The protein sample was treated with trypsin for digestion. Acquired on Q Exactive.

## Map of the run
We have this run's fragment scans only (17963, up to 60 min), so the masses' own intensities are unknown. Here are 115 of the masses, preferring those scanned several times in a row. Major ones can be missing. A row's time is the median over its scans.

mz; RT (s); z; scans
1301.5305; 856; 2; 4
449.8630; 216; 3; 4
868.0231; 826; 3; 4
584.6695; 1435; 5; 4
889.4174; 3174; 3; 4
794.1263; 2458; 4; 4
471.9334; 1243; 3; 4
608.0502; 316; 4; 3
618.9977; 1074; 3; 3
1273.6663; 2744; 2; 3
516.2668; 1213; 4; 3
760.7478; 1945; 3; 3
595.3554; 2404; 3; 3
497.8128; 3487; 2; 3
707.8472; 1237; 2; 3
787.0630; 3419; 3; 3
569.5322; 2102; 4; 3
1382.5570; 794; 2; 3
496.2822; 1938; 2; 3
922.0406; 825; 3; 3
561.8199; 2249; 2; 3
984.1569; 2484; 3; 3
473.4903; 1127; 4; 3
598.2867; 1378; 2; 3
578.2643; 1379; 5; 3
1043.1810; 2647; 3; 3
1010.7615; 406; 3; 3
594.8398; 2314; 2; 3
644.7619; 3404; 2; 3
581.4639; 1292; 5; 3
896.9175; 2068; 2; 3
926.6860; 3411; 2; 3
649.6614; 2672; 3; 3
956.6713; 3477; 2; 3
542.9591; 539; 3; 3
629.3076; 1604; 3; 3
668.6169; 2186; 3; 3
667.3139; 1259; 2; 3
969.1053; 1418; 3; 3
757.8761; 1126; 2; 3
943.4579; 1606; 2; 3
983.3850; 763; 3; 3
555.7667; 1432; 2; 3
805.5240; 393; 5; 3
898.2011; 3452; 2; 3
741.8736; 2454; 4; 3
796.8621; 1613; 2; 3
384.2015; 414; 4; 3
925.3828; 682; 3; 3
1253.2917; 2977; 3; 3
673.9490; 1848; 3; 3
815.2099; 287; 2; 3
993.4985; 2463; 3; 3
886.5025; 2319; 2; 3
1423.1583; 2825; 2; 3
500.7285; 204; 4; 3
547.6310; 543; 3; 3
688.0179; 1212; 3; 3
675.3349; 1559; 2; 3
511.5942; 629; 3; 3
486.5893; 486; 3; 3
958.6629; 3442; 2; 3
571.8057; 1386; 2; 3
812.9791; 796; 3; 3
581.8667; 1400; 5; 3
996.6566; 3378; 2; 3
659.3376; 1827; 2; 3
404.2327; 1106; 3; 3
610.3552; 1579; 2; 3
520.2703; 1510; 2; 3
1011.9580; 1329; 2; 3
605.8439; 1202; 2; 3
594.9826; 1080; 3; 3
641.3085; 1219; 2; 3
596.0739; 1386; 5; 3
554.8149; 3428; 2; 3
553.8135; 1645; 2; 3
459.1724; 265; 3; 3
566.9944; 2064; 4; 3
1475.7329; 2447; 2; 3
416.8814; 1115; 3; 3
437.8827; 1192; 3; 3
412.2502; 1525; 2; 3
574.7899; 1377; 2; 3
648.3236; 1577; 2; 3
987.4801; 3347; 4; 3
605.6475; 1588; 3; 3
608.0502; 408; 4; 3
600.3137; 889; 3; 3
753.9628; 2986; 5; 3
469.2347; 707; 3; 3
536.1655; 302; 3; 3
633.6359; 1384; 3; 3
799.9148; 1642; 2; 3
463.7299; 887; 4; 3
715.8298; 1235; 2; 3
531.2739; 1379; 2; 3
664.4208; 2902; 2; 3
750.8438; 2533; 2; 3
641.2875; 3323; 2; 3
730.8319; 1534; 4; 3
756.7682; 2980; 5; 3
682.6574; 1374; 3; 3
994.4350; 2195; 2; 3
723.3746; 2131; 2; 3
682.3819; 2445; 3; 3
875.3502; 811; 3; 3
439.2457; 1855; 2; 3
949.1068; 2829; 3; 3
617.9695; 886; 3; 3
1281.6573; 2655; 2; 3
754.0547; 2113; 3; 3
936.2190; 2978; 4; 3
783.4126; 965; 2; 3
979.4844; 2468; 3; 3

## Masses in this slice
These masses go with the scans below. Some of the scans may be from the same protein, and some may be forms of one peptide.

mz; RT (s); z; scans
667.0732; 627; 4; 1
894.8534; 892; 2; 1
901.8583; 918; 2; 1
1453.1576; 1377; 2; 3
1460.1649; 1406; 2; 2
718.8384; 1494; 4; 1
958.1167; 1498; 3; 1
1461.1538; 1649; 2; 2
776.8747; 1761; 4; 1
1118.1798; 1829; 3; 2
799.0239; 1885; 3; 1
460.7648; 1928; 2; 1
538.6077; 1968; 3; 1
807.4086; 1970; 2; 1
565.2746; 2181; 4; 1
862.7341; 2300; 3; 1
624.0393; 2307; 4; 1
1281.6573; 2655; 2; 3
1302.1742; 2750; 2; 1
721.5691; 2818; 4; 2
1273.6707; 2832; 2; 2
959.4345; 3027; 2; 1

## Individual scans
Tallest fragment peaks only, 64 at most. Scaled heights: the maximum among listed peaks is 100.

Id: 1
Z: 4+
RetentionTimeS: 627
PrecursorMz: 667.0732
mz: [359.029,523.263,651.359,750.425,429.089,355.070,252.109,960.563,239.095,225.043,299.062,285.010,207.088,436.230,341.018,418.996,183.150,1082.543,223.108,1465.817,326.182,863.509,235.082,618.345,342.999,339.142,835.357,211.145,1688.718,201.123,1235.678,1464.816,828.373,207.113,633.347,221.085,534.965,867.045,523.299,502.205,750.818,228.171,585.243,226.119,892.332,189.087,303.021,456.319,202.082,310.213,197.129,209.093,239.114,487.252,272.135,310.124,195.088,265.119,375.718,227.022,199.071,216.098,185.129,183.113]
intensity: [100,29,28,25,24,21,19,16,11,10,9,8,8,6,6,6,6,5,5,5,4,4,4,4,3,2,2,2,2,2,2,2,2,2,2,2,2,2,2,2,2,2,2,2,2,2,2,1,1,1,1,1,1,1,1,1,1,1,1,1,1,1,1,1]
Candidates:
1. HNSYTC(cam)EATHKTSTSPIVKSFNR: 0.99
Fragment assignments: 523.263 (y4+), 651.359 (y5+), 750.425 (y6+), 252.109 (b2+), 960.563 (y8+), 436.230 (y3+), 1082.543 (y19++), 326.182 (y5++), 863.509 (y7+), 235.082 (b2-NH3+), 618.345 (y11++), 339.142 (b3+), 1235.678 (y11+), 1464.816 (y13+), 633.347 (y5-H2O+), 502.205 (b4+), 750.818 (b13-NH3++), 585.243 (b5-H2O+), 892.332 (b7+), 310.213 (internal PIV), 272.135 (y2-NH3+), 375.718 (y6++)

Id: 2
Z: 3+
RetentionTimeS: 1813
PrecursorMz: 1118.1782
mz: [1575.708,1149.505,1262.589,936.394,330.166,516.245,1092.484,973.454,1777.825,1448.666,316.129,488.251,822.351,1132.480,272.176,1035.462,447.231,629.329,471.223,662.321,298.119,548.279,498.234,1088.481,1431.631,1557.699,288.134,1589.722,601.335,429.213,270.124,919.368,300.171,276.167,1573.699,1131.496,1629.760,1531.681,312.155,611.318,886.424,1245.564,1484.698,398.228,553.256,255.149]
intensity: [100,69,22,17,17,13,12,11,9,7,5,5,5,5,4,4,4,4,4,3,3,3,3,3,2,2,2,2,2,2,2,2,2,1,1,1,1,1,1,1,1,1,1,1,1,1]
Candidates:
1. ATLTADTSSSTAYM(ox)QLSSLTSEDSAVYFC(cam)AR picked at isotope +2: 0.60
Fragment assignments: 1149.505 (y20-NH3++), 973.454 (y8+), 1088.481 (y9+), 1589.722 (y29++), 886.424 (y7+), 553.256 (y4+)

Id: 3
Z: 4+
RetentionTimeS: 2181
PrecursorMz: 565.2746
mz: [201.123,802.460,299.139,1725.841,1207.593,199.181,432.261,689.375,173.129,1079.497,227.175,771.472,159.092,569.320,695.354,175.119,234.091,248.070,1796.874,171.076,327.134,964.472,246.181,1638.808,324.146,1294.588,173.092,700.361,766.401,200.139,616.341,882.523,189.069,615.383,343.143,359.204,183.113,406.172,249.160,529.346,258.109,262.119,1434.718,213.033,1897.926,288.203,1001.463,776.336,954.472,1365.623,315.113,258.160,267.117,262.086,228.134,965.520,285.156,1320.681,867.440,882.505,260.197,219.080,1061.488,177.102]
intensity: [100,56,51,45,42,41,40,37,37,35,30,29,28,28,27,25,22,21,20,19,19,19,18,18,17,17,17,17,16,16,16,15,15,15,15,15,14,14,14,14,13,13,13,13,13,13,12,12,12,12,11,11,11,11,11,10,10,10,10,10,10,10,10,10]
Candidates:
1. LSC(cam)TASGFNIKDTYMHWVK: 0.99
Fragment assignments: 201.123 (b2+), 1725.841 (y14+), 1207.593 (y9+), 432.261 (y3+), 173.129 (a2+), 1079.497 (y8+), 159.092 (Imm-W), 569.320 (y4+), 234.091 (internal C(cam)T-CO), 248.070 (internal SC(cam)), 1796.874 (y15+), 964.472 (y7+), 246.181 (y2+), 1638.808 (y13+), 324.146 (internal HW), 173.092 (internal TA), 700.361 (y5+), 200.139 (internal NI-CO), 343.143 (b3-H2O+), 183.113 (b2-H2O+), 406.172 (internal SGFN), 262.119 (internal FN), 1434.718 (y11+), 1897.926 (y16+), 262.086 (internal C(cam)T), 228.134 (internal NI), 1320.681 (y10+), 1061.488 (y8-H2O+)

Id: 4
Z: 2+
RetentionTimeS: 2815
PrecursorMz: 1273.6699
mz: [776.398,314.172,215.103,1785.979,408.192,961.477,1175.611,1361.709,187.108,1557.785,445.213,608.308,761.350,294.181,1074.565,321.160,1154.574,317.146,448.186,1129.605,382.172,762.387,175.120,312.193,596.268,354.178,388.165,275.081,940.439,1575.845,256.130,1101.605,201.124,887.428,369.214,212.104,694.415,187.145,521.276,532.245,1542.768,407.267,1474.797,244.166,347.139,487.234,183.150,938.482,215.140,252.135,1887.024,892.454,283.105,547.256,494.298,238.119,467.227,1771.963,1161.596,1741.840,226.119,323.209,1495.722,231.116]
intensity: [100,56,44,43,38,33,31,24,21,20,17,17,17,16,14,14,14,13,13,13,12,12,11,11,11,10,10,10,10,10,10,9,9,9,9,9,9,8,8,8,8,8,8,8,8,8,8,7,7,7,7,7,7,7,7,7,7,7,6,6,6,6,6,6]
Candidates:
1. DVVMTQTPLTLSVTIGQPASISC(cam)K: 0.45
Fragment assignments: 314.172 (b3+), 215.103 (b2+), 187.108 (a2+), 445.213 (b4+), 762.387 (y7+), 1771.963 (y17+), 1161.596 (y11+)

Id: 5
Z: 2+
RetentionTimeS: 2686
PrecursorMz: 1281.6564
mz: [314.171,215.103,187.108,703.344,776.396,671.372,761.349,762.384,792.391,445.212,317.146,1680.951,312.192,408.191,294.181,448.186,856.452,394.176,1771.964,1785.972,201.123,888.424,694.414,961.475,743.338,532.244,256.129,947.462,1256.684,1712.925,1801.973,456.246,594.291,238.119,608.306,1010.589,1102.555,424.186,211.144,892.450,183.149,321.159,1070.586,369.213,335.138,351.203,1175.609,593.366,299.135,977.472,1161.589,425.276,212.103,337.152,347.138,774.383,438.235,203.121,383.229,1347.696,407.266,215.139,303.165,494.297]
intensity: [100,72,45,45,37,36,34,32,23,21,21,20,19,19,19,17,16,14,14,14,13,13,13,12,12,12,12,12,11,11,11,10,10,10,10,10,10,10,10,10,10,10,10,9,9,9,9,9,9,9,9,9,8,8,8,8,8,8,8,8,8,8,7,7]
Candidates:
1. DVVM(ox)TQTPLTLSVTIGQPASISC(cam)K: 0.75
2. DVVMTQTP(ox)LTLSVTIGQPASISC(cam)K: 0.15
Too few site-determining ions to place the modification firmly.
Fragment assignments, assuming the first: 314.171 (b3+), 215.103 (b2+), 187.108 (a2+), 762.384 (y7+), 312.192 (internal TPL), 294.181 (internal TPL-H2O), 448.186 (internal SISC(cam)), 394.176 (y3+), 1771.964 (y17+), 256.129 (internal PAS), 947.462 (y9+), 456.246 (internal PASIS), 594.291 (y5+), 238.119 (internal PAS-H2O), 1102.555 (b10+), 369.213 (internal PASI), 1161.589 (y11+), 425.276 (internal PLTL), 1347.696 (y13+)

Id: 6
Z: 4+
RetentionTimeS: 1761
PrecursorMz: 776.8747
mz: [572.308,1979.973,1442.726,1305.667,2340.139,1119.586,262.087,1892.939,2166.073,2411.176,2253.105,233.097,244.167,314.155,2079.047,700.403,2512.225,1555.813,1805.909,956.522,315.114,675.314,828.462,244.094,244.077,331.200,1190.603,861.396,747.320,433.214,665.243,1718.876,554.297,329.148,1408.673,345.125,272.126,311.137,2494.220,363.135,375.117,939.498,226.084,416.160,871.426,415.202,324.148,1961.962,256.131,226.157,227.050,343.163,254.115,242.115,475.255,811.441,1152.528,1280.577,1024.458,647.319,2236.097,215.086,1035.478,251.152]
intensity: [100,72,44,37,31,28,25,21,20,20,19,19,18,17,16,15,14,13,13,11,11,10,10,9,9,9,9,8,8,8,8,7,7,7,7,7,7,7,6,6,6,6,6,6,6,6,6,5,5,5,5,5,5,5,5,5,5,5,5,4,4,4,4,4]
Candidates:
1. VTMTC(cam)TASSSVSSSYLHWYQQKPGSSPK: 0.90
Fragment assignments: 572.308 (y6+), 1979.973 (y17+), 1442.726 (y12+), 1305.667 (y11+), 2340.139 (y21+), 1119.586 (y10+), 262.087 (internal TC(cam)), 1892.939 (y16+), 2166.073 (y19+), 2411.176 (y22+), 2253.105 (y20+), 233.097 (internal TM), 244.167 (y2+), 314.155 (b3-H2O+), 2079.047 (y18+), 700.403 (y7+), 2512.225 (y23+), 1555.813 (y13+), 1805.909 (y15+), 956.522 (y9+), 828.462 (y8+), 244.077 (internal TC(cam)-H2O), 331.200 (y3+), 747.320 (b7-H2O+), 433.214 (b4+), 1718.876 (y14+), 554.297 (y6-H2O+), 329.148 (internal PGSS), 345.125 (internal TC(cam)T-H2O), 272.126 (internal SSP), 2494.220 (y23-H2O+), 363.135 (internal TC(cam)T), 939.498 (y9-NH3+), 415.202 (b4-H2O+), 324.148 (internal HW), 1961.962 (y17-H2O+), 226.157 (y2-H2O+), 254.115 (internal SSP-H2O), 242.115 (internal PGS), 475.255 (y5+), 811.441 (y8-NH3+), 2236.097 (y20-NH3+), 215.086 (internal TM-H2O), 251.152 (internal LH)

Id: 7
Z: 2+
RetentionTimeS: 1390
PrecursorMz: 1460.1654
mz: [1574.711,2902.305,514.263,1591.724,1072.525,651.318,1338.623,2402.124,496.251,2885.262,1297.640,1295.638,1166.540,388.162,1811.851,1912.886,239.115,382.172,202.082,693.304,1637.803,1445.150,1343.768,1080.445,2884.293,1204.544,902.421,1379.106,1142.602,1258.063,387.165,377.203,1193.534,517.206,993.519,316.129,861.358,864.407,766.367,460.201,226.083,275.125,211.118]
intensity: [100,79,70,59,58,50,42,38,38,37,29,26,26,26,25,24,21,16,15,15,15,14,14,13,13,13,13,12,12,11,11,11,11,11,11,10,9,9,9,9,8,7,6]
Candidates:
1. SNWEAGNTFTC(pam)SVLHEGLHNHHTEK: 0.90
Fragment assignments: 514.263 (y4+), 1072.525 (y9+), 651.318 (y5+), 1338.623 (y11+), 496.251 (y4-H2O+), 1166.540 (y20++), 388.162 (b3+), 1811.851 (y15+), 1912.886 (y16+), 239.115 (internal HT), 202.082 (b2+), 1637.803 (y14+), 902.421 (y7+), 1258.063 (y22-NH3++), 387.165 (internal WEA), 377.203 (y3+), 1193.534 (y21-NH3++), 517.206 (b4+), 316.129 (internal WE), 275.125 (internal HH), 211.118 (internal HT-CO)

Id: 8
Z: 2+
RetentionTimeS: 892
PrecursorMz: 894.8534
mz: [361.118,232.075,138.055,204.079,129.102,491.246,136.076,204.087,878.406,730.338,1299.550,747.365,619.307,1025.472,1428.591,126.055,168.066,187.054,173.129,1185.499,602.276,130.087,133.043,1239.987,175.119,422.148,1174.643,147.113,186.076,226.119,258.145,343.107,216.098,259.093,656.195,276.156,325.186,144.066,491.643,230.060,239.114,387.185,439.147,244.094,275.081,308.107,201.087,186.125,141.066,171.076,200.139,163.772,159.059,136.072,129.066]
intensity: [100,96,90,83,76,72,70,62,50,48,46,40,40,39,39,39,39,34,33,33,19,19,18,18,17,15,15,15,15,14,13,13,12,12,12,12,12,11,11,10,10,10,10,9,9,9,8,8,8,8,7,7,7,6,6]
Candidates:
1. C(cam)AEENC(cam)FMQQSQEK: 0.99
Fragment assignments: 361.118 (b3+), 232.075 (b2+), 204.079 (a2+), 129.102 (y1-H2O+), 491.246 (y4+), 878.406 (y7+), 730.338 (y6-NH3+), 1299.550 (y10+), 747.365 (y6+), 619.307 (y5+), 1025.472 (y8+), 1428.591 (y11+), 1185.499 (y9+), 602.276 (y5-NH3+), 130.087 (y1-NH3+), 133.043 (a1+), 422.148 (internal NC(cam)F), 147.113 (y1+), 258.145 (y2-H2O+), 343.107 (b3-H2O+), 216.098 (internal QS), 259.093 (internal EE), 276.156 (y2+), 387.185 (y3-NH3+), 439.147 (internal C(cam)FM), 244.094 (internal EN), 275.081 (internal NC(cam)), 308.107 (internal C(cam)F), 201.087 (internal AE)

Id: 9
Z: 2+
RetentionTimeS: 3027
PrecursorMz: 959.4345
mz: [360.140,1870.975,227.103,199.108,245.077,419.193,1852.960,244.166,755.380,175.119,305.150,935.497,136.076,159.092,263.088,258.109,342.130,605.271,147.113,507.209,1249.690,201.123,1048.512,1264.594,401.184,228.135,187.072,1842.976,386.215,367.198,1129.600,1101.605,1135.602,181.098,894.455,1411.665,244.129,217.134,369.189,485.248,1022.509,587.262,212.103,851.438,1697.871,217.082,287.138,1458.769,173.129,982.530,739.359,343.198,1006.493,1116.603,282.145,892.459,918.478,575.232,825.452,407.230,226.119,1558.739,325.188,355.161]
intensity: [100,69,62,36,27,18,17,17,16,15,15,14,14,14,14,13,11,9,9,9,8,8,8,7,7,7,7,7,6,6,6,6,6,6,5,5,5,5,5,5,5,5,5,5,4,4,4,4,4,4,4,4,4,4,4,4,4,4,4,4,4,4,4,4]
Candidates:
1. DKVSLTC(cam)MITDFFPED: 0.90
Fragment assignments: 360.140 (y3+), 227.103 (b2-NH3+), 245.077 (y2-H2O+), 263.088 (y2+), 342.130 (y3-H2O+), 507.209 (y4+), 1048.512 (b9+), 1264.594 (b11+), 1411.665 (b12+), 244.129 (b2+), 343.198 (b3+), 226.119 (b2-H2O+), 1558.739 (b13+), 325.188 (b3-H2O+)

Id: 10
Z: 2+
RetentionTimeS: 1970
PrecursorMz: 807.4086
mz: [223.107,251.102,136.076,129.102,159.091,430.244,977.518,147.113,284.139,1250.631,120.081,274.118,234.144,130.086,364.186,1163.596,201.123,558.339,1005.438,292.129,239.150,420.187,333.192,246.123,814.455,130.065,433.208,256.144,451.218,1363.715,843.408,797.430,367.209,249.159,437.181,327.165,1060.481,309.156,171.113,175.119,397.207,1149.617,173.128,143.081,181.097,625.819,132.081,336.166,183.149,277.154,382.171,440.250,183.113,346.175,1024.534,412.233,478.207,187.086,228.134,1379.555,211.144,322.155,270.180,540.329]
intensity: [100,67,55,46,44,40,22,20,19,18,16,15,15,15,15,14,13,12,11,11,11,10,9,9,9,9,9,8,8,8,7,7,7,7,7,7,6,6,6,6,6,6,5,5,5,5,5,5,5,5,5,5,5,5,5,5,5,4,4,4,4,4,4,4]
Candidates:
1. SYLSWYQQKPWK: 0.99
Fragment assignments: 223.107 (a2+), 251.102 (b2+), 136.076 (Imm-Y), 129.102 (y1-H2O+), 159.091 (Imm-W), 430.244 (y3+), 977.518 (y7+), 147.113 (y1+), 284.139 (internal PW), 1250.631 (y9+), 274.118 (internal SW), 130.086 (y1-NH3+), 364.186 (b3+), 1163.596 (y8+), 201.123 (internal LS), 558.339 (y4+), 292.129 (internal YQ), 420.187 (internal YQQ), 333.192 (y2+), 246.123 (internal SW-CO), 814.455 (y6+), 433.208 (b4-H2O+), 256.144 (internal PW-CO), 451.218 (b4+), 1363.715 (y10+), 797.430 (y6-NH3+), 249.159 (internal YL-CO), 437.181 (internal SWY), 173.128 (internal LS-CO), 625.819 (y9++), 277.154 (internal YL), 183.113 (internal LS-H2O), 346.175 (b3-H2O+), 412.233 (y3-H2O+), 478.207 (internal WYQ), 540.329 (y4-H2O+)

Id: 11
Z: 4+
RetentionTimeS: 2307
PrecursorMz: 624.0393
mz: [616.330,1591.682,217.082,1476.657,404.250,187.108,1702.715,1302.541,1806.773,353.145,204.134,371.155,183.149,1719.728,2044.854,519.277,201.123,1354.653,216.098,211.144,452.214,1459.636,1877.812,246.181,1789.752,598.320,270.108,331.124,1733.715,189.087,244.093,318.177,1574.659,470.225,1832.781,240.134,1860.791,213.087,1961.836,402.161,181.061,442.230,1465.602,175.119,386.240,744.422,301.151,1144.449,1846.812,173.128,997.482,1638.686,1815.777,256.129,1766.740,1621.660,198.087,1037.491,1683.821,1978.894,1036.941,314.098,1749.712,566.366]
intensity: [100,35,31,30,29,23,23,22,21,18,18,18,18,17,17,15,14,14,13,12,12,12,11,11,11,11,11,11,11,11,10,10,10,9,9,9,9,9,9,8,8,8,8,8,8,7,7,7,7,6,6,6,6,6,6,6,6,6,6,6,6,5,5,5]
Candidates: unknown

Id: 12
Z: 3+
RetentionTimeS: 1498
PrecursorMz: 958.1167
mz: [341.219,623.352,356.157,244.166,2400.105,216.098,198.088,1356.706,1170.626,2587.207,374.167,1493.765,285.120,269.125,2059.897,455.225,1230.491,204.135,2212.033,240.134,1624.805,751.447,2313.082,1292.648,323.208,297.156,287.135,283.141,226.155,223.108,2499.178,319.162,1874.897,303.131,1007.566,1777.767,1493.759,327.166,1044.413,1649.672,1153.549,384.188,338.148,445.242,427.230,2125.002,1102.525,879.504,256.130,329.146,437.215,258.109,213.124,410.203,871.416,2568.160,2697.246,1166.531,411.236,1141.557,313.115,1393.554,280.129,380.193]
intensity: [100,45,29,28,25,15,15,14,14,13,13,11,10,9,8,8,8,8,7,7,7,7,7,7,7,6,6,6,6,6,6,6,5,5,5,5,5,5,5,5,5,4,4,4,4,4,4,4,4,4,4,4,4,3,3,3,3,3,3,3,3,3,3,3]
Candidates:
1. ASQSVSTSSYSYMHWYQQKPGQPPK: 0.99
Fragment assignments: 341.219 (y3+), 623.352 (y6+), 356.157 (b4-H2O+), 244.166 (y2+), 2400.105 (y20+), 216.098 (internal SQ), 198.088 (internal SQ-H2O), 1356.706 (y11+), 1170.626 (y10+), 374.167 (b4+), 1493.765 (y12+), 285.120 (internal SQS-H2O), 269.125 (b3-H2O+), 455.225 (b5-H2O+), 2212.033 (y18+), 1624.805 (y13+), 751.447 (y7+), 2313.082 (y19+), 323.208 (y3-H2O+), 287.135 (b3+), 283.141 (internal PGQ), 226.155 (y2-H2O+), 2499.178 (y21+), 1874.897 (y15+), 303.131 (internal SQS), 1007.566 (y9+), 2125.002 (y17+), 879.504 (y8+), 2697.246 (y23-NH3+), 411.236 (internal QKPG), 380.193 (internal PGQP)

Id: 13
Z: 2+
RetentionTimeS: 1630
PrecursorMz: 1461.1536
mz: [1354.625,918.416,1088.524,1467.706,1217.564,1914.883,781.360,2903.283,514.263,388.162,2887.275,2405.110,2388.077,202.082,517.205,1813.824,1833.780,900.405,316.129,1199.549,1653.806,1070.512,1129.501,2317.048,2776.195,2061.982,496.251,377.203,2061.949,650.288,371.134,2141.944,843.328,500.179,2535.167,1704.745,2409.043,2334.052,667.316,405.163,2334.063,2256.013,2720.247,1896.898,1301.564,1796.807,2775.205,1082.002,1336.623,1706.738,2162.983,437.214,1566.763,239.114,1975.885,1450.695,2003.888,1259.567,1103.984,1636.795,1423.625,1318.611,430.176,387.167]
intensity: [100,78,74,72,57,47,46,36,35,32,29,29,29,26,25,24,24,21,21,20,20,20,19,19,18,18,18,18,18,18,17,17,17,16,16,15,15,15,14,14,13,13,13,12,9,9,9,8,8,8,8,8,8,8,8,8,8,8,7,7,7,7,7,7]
Compared with scan 7, the neutral mass is about 1.98 Da heavier. Shared peaks include scan 7's b2+, b3+, b4+, y3+ and y4+. Moved by the same mass: that scan's y15+ to 1813.824, y16+ to 1914.883.
Candidates:
1. SNWEAGNTFTC(cam)SVLHEGLHNH(ox)HTEK: 0.90
Fragment assignments: 1354.625 (y11+), 918.416 (y7+), 1088.524 (y9+), 1467.706 (y12+), 1217.564 (y10+), 1914.883 (y16+), 781.360 (y6+), 514.263 (y4+), 388.162 (b3+), 2405.110 (y21+), 2388.077 (y21-NH3+), 202.082 (b2+), 517.205 (b4+), 1813.824 (y15+), 1833.780 (b16+), 900.405 (y7-H2O+), 316.129 (internal WE), 1199.549 (y10-H2O+), 1653.806 (y14+), 1070.512 (y9-H2O+), 2317.048 (y20-NH3+), 2776.195 (b24+ isotope), 496.251 (y4-H2O+), 377.203 (y3+), 2061.949 (y17+), 650.288 (y5-NH3+), 371.134 (b3-NH3+), 843.328 (b8-NH3+), 500.179 (b4-NH3+), 1704.745 (b15+), 667.316 (y5+), 405.163 (internal HNH(ox)), 2334.063 (y20+), 2720.247 (y23+), 1796.807 (y15-NH3+), 2775.205 (b24+), 1082.002 (y18++), 1336.623 (y11-H2O+), 2162.983 (y18+), 437.214 (internal LHEG), 1566.763 (y13+), 239.114 (internal HT), 1975.885 (a18+), 1450.695 (y12-NH3+), 2003.888 (b18+), 1636.795 (y14-NH3+), 387.167 (internal WEA)

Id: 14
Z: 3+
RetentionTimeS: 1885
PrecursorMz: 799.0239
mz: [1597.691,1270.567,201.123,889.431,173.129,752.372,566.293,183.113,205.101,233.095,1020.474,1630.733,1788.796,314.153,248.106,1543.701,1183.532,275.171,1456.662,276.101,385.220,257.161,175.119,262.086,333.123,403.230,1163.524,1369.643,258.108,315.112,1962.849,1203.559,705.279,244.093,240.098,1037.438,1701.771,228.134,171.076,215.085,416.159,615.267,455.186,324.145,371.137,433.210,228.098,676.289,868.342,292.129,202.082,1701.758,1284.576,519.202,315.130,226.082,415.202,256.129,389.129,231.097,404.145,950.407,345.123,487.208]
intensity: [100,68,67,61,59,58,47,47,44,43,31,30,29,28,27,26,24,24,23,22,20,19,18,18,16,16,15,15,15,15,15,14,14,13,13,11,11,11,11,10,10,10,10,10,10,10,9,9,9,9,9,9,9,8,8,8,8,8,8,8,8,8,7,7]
Candidates:
1. VTMTC(cam)SASSSISYMHWYQQK: 0.99
Fragment assignments: 1270.567 (y9+), 201.123 (b2+), 889.431 (y6+), 173.129 (a2+), 752.372 (y5+), 566.293 (y4+), 183.113 (b2-H2O+), 205.101 (internal TM-CO), 233.095 (internal TM), 1020.474 (y7+), 314.153 (b3-H2O+), 1183.532 (y8+), 275.171 (y2+), 385.220 (y3-H2O+), 257.161 (y2-H2O+), 262.086 (internal TC(cam)), 403.230 (y3+), 1962.849 (y16+), 215.085 (internal TM-H2O), 615.267 (internal HWYQ), 455.186 (internal MHW), 324.145 (internal HW), 433.210 (b4+), 292.129 (internal YQ), 519.202 (internal SYMH), 415.202 (b4-H2O+), 487.208 (internal HWY)

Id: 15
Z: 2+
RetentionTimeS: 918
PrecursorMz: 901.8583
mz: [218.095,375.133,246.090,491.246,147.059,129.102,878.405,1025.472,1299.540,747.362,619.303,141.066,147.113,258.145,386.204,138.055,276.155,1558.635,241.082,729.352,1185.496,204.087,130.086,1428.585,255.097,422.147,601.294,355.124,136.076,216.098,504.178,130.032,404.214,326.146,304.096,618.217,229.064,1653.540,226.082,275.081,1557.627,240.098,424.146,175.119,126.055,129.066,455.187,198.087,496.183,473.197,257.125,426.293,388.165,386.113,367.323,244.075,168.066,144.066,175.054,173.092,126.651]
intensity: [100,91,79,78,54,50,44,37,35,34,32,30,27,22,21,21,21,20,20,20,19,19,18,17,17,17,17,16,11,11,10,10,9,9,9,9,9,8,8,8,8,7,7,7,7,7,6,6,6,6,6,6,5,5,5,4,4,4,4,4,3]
Against scan 8, the neutral mass is about 14.01 Da heavier. Shared peaks include that scan's y4+, y5+, y6+, y7+, y8+, y9+, y10+ and y11+. Shifted by that mass: scan 8's b2+ to 246.090, b3+ to 375.133.
Candidates:
1. C(pam)AEENC(cam)FMQQSQEK: 0.75
Fragment assignments: 218.095 (a2+), 375.133 (b3+), 246.090 (b2+), 491.246 (y4+), 147.059 (a1+), 129.102 (y1-H2O+), 878.405 (y7+), 1025.472 (y8+), 1299.540 (y10+), 747.362 (y6+), 619.303 (y5+), 147.113 (y1+), 258.145 (y2-H2O+), 386.204 (y3-H2O+), 276.155 (y2+), 729.352 (y6-H2O+), 1185.496 (y9+), 130.086 (y1-NH3+), 1428.585 (y11+), 422.147 (internal NC(cam)F), 601.294 (y5-H2O+), 216.098 (internal QS), 504.178 (b4+), 404.214 (y3+), 618.217 (b5+), 275.081 (internal NC(cam)), 1557.627 (y12+), 198.087 (internal QS-H2O), 473.197 (internal QSQE), 257.125 (internal QQ), 388.165 (internal MQQ)

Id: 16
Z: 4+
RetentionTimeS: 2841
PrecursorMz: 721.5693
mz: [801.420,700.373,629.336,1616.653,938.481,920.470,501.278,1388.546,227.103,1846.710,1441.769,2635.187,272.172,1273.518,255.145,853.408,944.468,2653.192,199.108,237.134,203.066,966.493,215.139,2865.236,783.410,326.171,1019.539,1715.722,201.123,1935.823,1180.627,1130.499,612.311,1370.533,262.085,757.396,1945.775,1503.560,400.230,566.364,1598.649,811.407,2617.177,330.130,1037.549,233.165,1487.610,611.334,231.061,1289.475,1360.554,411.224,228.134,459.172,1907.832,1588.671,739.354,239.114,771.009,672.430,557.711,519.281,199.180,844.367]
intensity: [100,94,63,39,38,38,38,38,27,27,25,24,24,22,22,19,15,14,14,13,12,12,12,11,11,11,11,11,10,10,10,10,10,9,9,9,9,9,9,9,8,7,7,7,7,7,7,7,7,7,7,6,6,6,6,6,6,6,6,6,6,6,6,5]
Candidates:
1. DDPEVQFSWFVDDVEVHTAQTQPR with a calcium ion in place of two protons (+37.947 Da); the site is not settled: 0.90
Fragment assignments: 801.420 (y7+), 700.373 (y6+), 629.336 (y5+), 938.481 (y8+), 920.470 (y8-H2O+), 501.278 (y4+), 1388.546 (b11+), 1846.710 (b15+), 2635.187 (y22-H2O+), 272.172 (y2+), 255.145 (y2-NH3+), 2653.192 (y22+), 237.134 (internal VH), 203.066 (a2+), 783.410 (y7-H2O+), 1019.539 (y9-H2O+), 612.311 (y5-NH3+), 1370.533 (b11-H2O+), 1945.775 (b16+), 1503.560 (b12+), 400.230 (y3+), 330.130 (internal VDD), 1037.549 (y9+), 231.061 (b2+), 1289.475 (b10+), 1360.554 (a11+), 228.134 (internal VQ), 459.172 (internal DDVE), 739.354 (y13-H2O++), 239.114 (internal HT), 519.281 (y9++)

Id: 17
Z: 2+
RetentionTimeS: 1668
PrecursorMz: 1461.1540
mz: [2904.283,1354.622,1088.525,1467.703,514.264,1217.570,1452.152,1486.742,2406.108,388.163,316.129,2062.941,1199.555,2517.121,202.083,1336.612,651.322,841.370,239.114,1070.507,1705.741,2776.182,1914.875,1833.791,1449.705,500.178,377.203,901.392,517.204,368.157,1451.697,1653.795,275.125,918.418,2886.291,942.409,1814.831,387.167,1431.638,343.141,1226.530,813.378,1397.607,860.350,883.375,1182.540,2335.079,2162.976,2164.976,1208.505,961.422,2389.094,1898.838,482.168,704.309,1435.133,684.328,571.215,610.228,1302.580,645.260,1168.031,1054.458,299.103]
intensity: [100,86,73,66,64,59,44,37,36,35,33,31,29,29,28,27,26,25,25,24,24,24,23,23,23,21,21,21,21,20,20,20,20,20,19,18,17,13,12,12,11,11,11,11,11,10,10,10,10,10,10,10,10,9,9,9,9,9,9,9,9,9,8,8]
The same precursor as scan 13. A modification may sit on another residue here, which would move the fragments between the two sites. The peaks in common include that scan's y7+, y9+, y10+, y11+, y12+, y14+, y16+ and y18+.
Candidates:
1. SNWEAGNTFTC(cam)SVLHEGLH(ox)NHHTEK: 0.70
Fragment assignments: 1354.622 (y11+), 1088.525 (y9+), 1467.703 (y12+), 514.264 (y4+), 1217.570 (y10+), 1452.152 (precursor-H2O++), 388.163 (b3+), 316.129 (internal WE), 1199.555 (y10-H2O+), 2517.121 (y22-NH3+), 202.083 (b2+), 1336.612 (y11-H2O+), 651.322 (y5+), 239.114 (internal HT), 1070.507 (y9-H2O+), 1914.875 (y16+), 1833.791 (b16+), 1449.705 (y12-H2O+), 500.178 (b4-NH3+), 377.203 (y3+), 901.392 (y7-NH3+), 517.204 (b4+), 368.157 (internal HTE), 1653.795 (y14+), 275.125 (internal HH), 918.418 (y7+), 387.167 (internal WEA), 860.350 (b8+), 2162.976 (y18+), 571.215 (b5-NH3+), 645.260 (b6+)

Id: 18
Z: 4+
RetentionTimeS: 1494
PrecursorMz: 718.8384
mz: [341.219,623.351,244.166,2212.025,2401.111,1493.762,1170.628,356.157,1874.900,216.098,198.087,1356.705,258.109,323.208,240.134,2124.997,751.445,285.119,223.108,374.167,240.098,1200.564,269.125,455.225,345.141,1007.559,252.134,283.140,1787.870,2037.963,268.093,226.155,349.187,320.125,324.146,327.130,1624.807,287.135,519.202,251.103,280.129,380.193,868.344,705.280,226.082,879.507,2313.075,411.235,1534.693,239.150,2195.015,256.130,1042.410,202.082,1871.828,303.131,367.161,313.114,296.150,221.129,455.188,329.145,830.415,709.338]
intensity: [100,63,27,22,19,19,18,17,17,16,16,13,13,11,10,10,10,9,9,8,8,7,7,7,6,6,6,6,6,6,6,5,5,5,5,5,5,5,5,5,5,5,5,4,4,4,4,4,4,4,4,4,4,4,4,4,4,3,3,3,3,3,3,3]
The same neutral mass as scan 12, in a different charge state and at about the same time. Recurring here: that scan's y10+, y11+, y12+, y13+, y15+, y17+, y18+ and y19+.
Candidates:
1. ASQSVSTSSYSYMHWYQQKPGQPPK: 0.99
Fragment assignments: 341.219 (y3+), 623.351 (y6+), 244.166 (y2+), 2212.025 (y18+), 1493.762 (y12+), 1170.628 (y10+), 356.157 (b4-H2O+), 1874.900 (y15+), 216.098 (internal SQ), 198.087 (internal SQ-H2O), 1356.705 (y11+), 323.208 (y3-H2O+), 2124.997 (y17+), 751.445 (y7+), 285.119 (internal SQS-H2O), 223.108 (internal SY-CO), 374.167 (b4+), 1200.564 (y20++), 269.125 (b3-H2O+), 455.225 (b5-H2O+), 1007.559 (y9+), 283.140 (internal PGQ), 1787.870 (y14+), 2037.963 (y16+), 226.155 (y2-H2O+), 324.146 (internal HW), 1624.807 (y13+), 287.135 (b3+), 519.202 (internal SYMH), 251.103 (internal SY), 380.193 (internal PGQP), 879.507 (y8+), 2313.075 (y19+), 411.235 (internal QKPG), 2195.015 (y18-NH3+), 303.131 (internal SQS), 296.150 (internal HW-CO), 455.188 (internal MHW)

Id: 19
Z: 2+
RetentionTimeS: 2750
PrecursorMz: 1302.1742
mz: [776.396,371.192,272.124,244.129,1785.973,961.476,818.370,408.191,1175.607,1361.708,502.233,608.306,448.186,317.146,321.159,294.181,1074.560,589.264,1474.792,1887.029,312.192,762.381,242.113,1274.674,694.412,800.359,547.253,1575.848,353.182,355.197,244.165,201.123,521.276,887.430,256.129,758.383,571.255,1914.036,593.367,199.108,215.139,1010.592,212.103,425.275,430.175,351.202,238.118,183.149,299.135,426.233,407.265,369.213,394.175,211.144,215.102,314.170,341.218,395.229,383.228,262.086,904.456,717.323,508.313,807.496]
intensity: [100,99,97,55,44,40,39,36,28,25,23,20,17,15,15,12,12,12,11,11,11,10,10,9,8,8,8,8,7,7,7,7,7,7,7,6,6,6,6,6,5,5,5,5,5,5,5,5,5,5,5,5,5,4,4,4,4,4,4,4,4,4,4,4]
Candidates:
1. MSQTVNLAIGAALRQAGPQKNC(cam)FK: 0.35
Fragment assignments: 448.186 (b4+), 294.181 (y2+), 547.253 (b5+), 430.175 (b4-H2O+)

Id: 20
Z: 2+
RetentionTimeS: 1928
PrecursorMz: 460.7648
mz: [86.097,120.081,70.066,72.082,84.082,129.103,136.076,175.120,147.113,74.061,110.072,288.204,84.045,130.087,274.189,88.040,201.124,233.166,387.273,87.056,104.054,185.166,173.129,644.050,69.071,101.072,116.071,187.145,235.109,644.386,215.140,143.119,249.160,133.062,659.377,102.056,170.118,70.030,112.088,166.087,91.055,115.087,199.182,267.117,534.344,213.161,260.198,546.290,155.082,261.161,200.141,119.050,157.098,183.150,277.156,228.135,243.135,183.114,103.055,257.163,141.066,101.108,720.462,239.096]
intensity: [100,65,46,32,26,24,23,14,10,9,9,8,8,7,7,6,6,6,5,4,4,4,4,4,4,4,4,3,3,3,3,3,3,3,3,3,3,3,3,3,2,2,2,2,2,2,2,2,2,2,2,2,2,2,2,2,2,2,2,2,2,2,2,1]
Candidates:
1. SLSVM(ox)LVR: 0.90
Fragment assignments: 86.097 (Imm-L/I), 72.082 (Imm-V), 175.120 (y1+), 274.189 (y2+), 201.124 (b2+), 387.273 (y3+), 104.054 (Imm-M), 173.129 (a2+), 112.088 (Imm-R-NH3), 183.114 (b2-H2O+), 257.163 (y2-NH3+)

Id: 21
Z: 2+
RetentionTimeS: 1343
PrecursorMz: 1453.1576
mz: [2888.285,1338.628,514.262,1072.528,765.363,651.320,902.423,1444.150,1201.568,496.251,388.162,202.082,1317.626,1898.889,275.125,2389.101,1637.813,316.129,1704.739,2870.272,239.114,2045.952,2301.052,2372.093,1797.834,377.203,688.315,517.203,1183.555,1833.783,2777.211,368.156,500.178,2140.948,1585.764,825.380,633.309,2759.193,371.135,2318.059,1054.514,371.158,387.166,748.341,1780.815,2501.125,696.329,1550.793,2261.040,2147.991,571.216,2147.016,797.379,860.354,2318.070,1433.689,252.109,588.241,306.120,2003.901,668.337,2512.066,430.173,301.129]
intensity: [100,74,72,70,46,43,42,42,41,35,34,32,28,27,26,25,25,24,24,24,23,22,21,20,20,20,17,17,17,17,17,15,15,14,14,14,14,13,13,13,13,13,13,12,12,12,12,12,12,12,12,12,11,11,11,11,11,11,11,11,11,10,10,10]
Relative to scan 7, the neutral mass is about 14.02 Da lighter. The peaks in common include scan 7's b4+, y3+, y4+, y5+, y7+, y9+, y11+ and y14+. Shifted by that mass: scan 7's y15+ to 1797.834, y16+ to 1898.889.
Candidates:
1. SNWEAGNTFTC(cam)SVLHEGLHNHHTEK: 0.99
Fragment assignments: 1338.628 (y11+), 514.262 (y4+), 1072.528 (y9+), 765.363 (y6+), 651.320 (y5+), 902.423 (y7+), 1444.150 (precursor-H2O++), 1201.568 (y10+), 496.251 (y4-H2O+), 388.162 (b3+), 202.082 (b2+), 1898.889 (y16+), 275.125 (internal HH), 2389.101 (y21+), 1637.813 (y14+), 316.129 (internal WE), 1704.739 (b15+), 239.114 (internal HT), 2045.952 (y17+), 2301.052 (y20-NH3+), 2372.093 (y21-NH3+), 1797.834 (y15+), 377.203 (y3+), 517.203 (b4+), 1183.555 (y10-H2O+), 1833.783 (b16+), 368.156 (internal HTE), 500.178 (b4-NH3+), 2140.948 (b19+), 633.309 (y5-H2O+), 2759.193 (b24+), 371.135 (b3-NH3+), 1054.514 (y9-H2O+), 387.166 (internal WEA), 748.341 (y6-NH3+), 1780.815 (y15-NH3+), 2501.125 (y22-NH3+), 1550.793 (y13+), 2261.040 (y19+), 571.216 (b5-NH3+), 2147.016 (y18+), 860.354 (b8+), 2318.070 (y20+), 1433.689 (y12-H2O+), 252.109 (internal HN), 588.241 (b5+), 2003.901 (b18+), 2512.066 (b22-NH3+), 430.173 (internal NWE), 301.129 (internal NW)

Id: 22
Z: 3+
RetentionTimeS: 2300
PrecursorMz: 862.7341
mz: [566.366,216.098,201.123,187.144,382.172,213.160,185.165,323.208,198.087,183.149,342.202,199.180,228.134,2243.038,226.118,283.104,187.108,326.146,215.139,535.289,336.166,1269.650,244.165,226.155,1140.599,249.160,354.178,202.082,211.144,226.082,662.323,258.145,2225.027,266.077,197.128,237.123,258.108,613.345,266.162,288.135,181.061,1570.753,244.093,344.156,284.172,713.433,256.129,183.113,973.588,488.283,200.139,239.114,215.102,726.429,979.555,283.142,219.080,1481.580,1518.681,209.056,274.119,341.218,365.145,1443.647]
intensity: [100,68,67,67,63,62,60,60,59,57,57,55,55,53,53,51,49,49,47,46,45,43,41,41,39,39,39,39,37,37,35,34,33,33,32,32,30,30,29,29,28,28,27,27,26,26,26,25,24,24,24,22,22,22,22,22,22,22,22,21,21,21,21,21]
Candidates:
1. NTQPIMDTDGSYFVYSKLNVQK with a calcium ion in place of two protons (+37.947 Da); the site is not settled: 0.40
Fragment assignments: 216.098 (b2+), 198.087 (b2-H2O+), 2243.038 (y19+), 326.146 (b3-H2O+), 258.145 (y2-NH3+), 2225.027 (y19-H2O+), 613.345 (y10++), 344.156 (b3+), 488.283 (y4+), 979.555 (y8+)

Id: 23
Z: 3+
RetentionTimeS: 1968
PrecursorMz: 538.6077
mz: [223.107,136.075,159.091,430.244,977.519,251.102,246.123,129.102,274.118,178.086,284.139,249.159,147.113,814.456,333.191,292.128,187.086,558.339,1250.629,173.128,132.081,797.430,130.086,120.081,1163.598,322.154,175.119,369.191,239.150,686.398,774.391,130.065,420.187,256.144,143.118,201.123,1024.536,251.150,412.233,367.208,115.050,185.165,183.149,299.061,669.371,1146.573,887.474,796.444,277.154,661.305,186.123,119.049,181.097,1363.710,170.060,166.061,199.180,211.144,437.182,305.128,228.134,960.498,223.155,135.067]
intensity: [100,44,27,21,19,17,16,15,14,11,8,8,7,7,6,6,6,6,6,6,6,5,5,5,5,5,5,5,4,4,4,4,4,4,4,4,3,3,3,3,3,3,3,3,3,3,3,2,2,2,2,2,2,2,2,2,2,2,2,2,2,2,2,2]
The same neutral mass as scan 10, at another charge and at about the same time. Recurring here: scan 10's y2+, y3+, y4+, y6+, y7+, y8+, y9+ and y10+.
Candidates:
1. SYLSWYQQKPWK: 0.99
Fragment assignments: 223.107 (a2+), 136.075 (Imm-Y), 159.091 (Imm-W), 430.244 (y3+), 977.519 (y7+), 251.102 (b2+), 246.123 (internal SW-CO), 129.102 (y1-H2O+), 274.118 (internal SW), 284.139 (internal PW), 249.159 (internal YL-CO), 147.113 (y1+), 814.456 (y6+), 333.191 (y2+), 292.128 (internal YQ), 558.339 (y4+), 1250.629 (y9+), 173.128 (internal LS-CO), 797.430 (y6-NH3+), 130.086 (y1-NH3+), 1163.598 (y8+), 686.398 (y5+), 420.187 (internal YQQ), 256.144 (internal PW-CO), 201.123 (internal LS), 412.233 (y3-H2O+), 669.371 (y5-NH3+), 1146.573 (y8-NH3+), 277.154 (internal YL), 1363.710 (y10+), 437.182 (internal SWY), 960.498 (y7-NH3+)

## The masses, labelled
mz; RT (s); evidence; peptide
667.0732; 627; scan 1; HNSYTC(cam)EATHKTSTSPIVKSFNR
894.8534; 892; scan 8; C(cam)AEENC(cam)FMQQSQEK
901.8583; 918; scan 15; C(pam)AEENC(cam)FMQQSQEK (uncertain)
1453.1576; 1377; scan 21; SNWEAGNTFTC(cam)SVLHEGLHNHHTEK
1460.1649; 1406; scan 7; SNWEAGNTFTC(pam)SVLHEGLHNHHTEK
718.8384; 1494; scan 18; ASQSVSTSSYSYMHWYQQKPGQPPK
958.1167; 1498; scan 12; ASQSVSTSSYSYMHWYQQKPGQPPK
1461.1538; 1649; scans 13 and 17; SNWEAGNTFTC(cam)SVLHEGLHNH(ox)HTEK
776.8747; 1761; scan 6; VTMTC(cam)TASSSVSSSYLHWYQQKPGSSPK
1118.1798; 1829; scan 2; ATLTADTSSSTAYM(ox)QLSSLTSEDSAVYFC(cam)AR picked at isotope +2 (uncertain)
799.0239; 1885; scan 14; VTMTC(cam)SASSSISYMHWYQQK
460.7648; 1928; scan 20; SLSVM(ox)LVR
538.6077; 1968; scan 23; SYLSWYQQKPWK
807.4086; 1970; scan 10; SYLSWYQQKPWK
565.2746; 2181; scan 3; LSC(cam)TASGFNIKDTYMHWVK
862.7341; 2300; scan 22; NTQPIMDTDGSYFVYSKLNVQK + a calcium ion in place of two protons (+37.947 Da) (site open) (only a guess)
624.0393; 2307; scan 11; unlabelled
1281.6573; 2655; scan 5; DVVM(ox)TQTPLTLSVTIGQPASISC(cam)K (site uncertain)
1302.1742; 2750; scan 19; MSQTVNLAIGAALRQAGPQKNC(cam)FK (only a guess)
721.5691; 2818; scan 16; DDPEVQFSWFVDDVEVHTAQTQPR and a calcium ion in place of two protons (+37.947 Da), position not fixed by the fragments
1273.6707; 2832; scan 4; DVVMTQTPLTLSVTIGQPASISC(cam)K (only a guess)
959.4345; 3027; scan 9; DKVSLTC(cam)MITDFFPED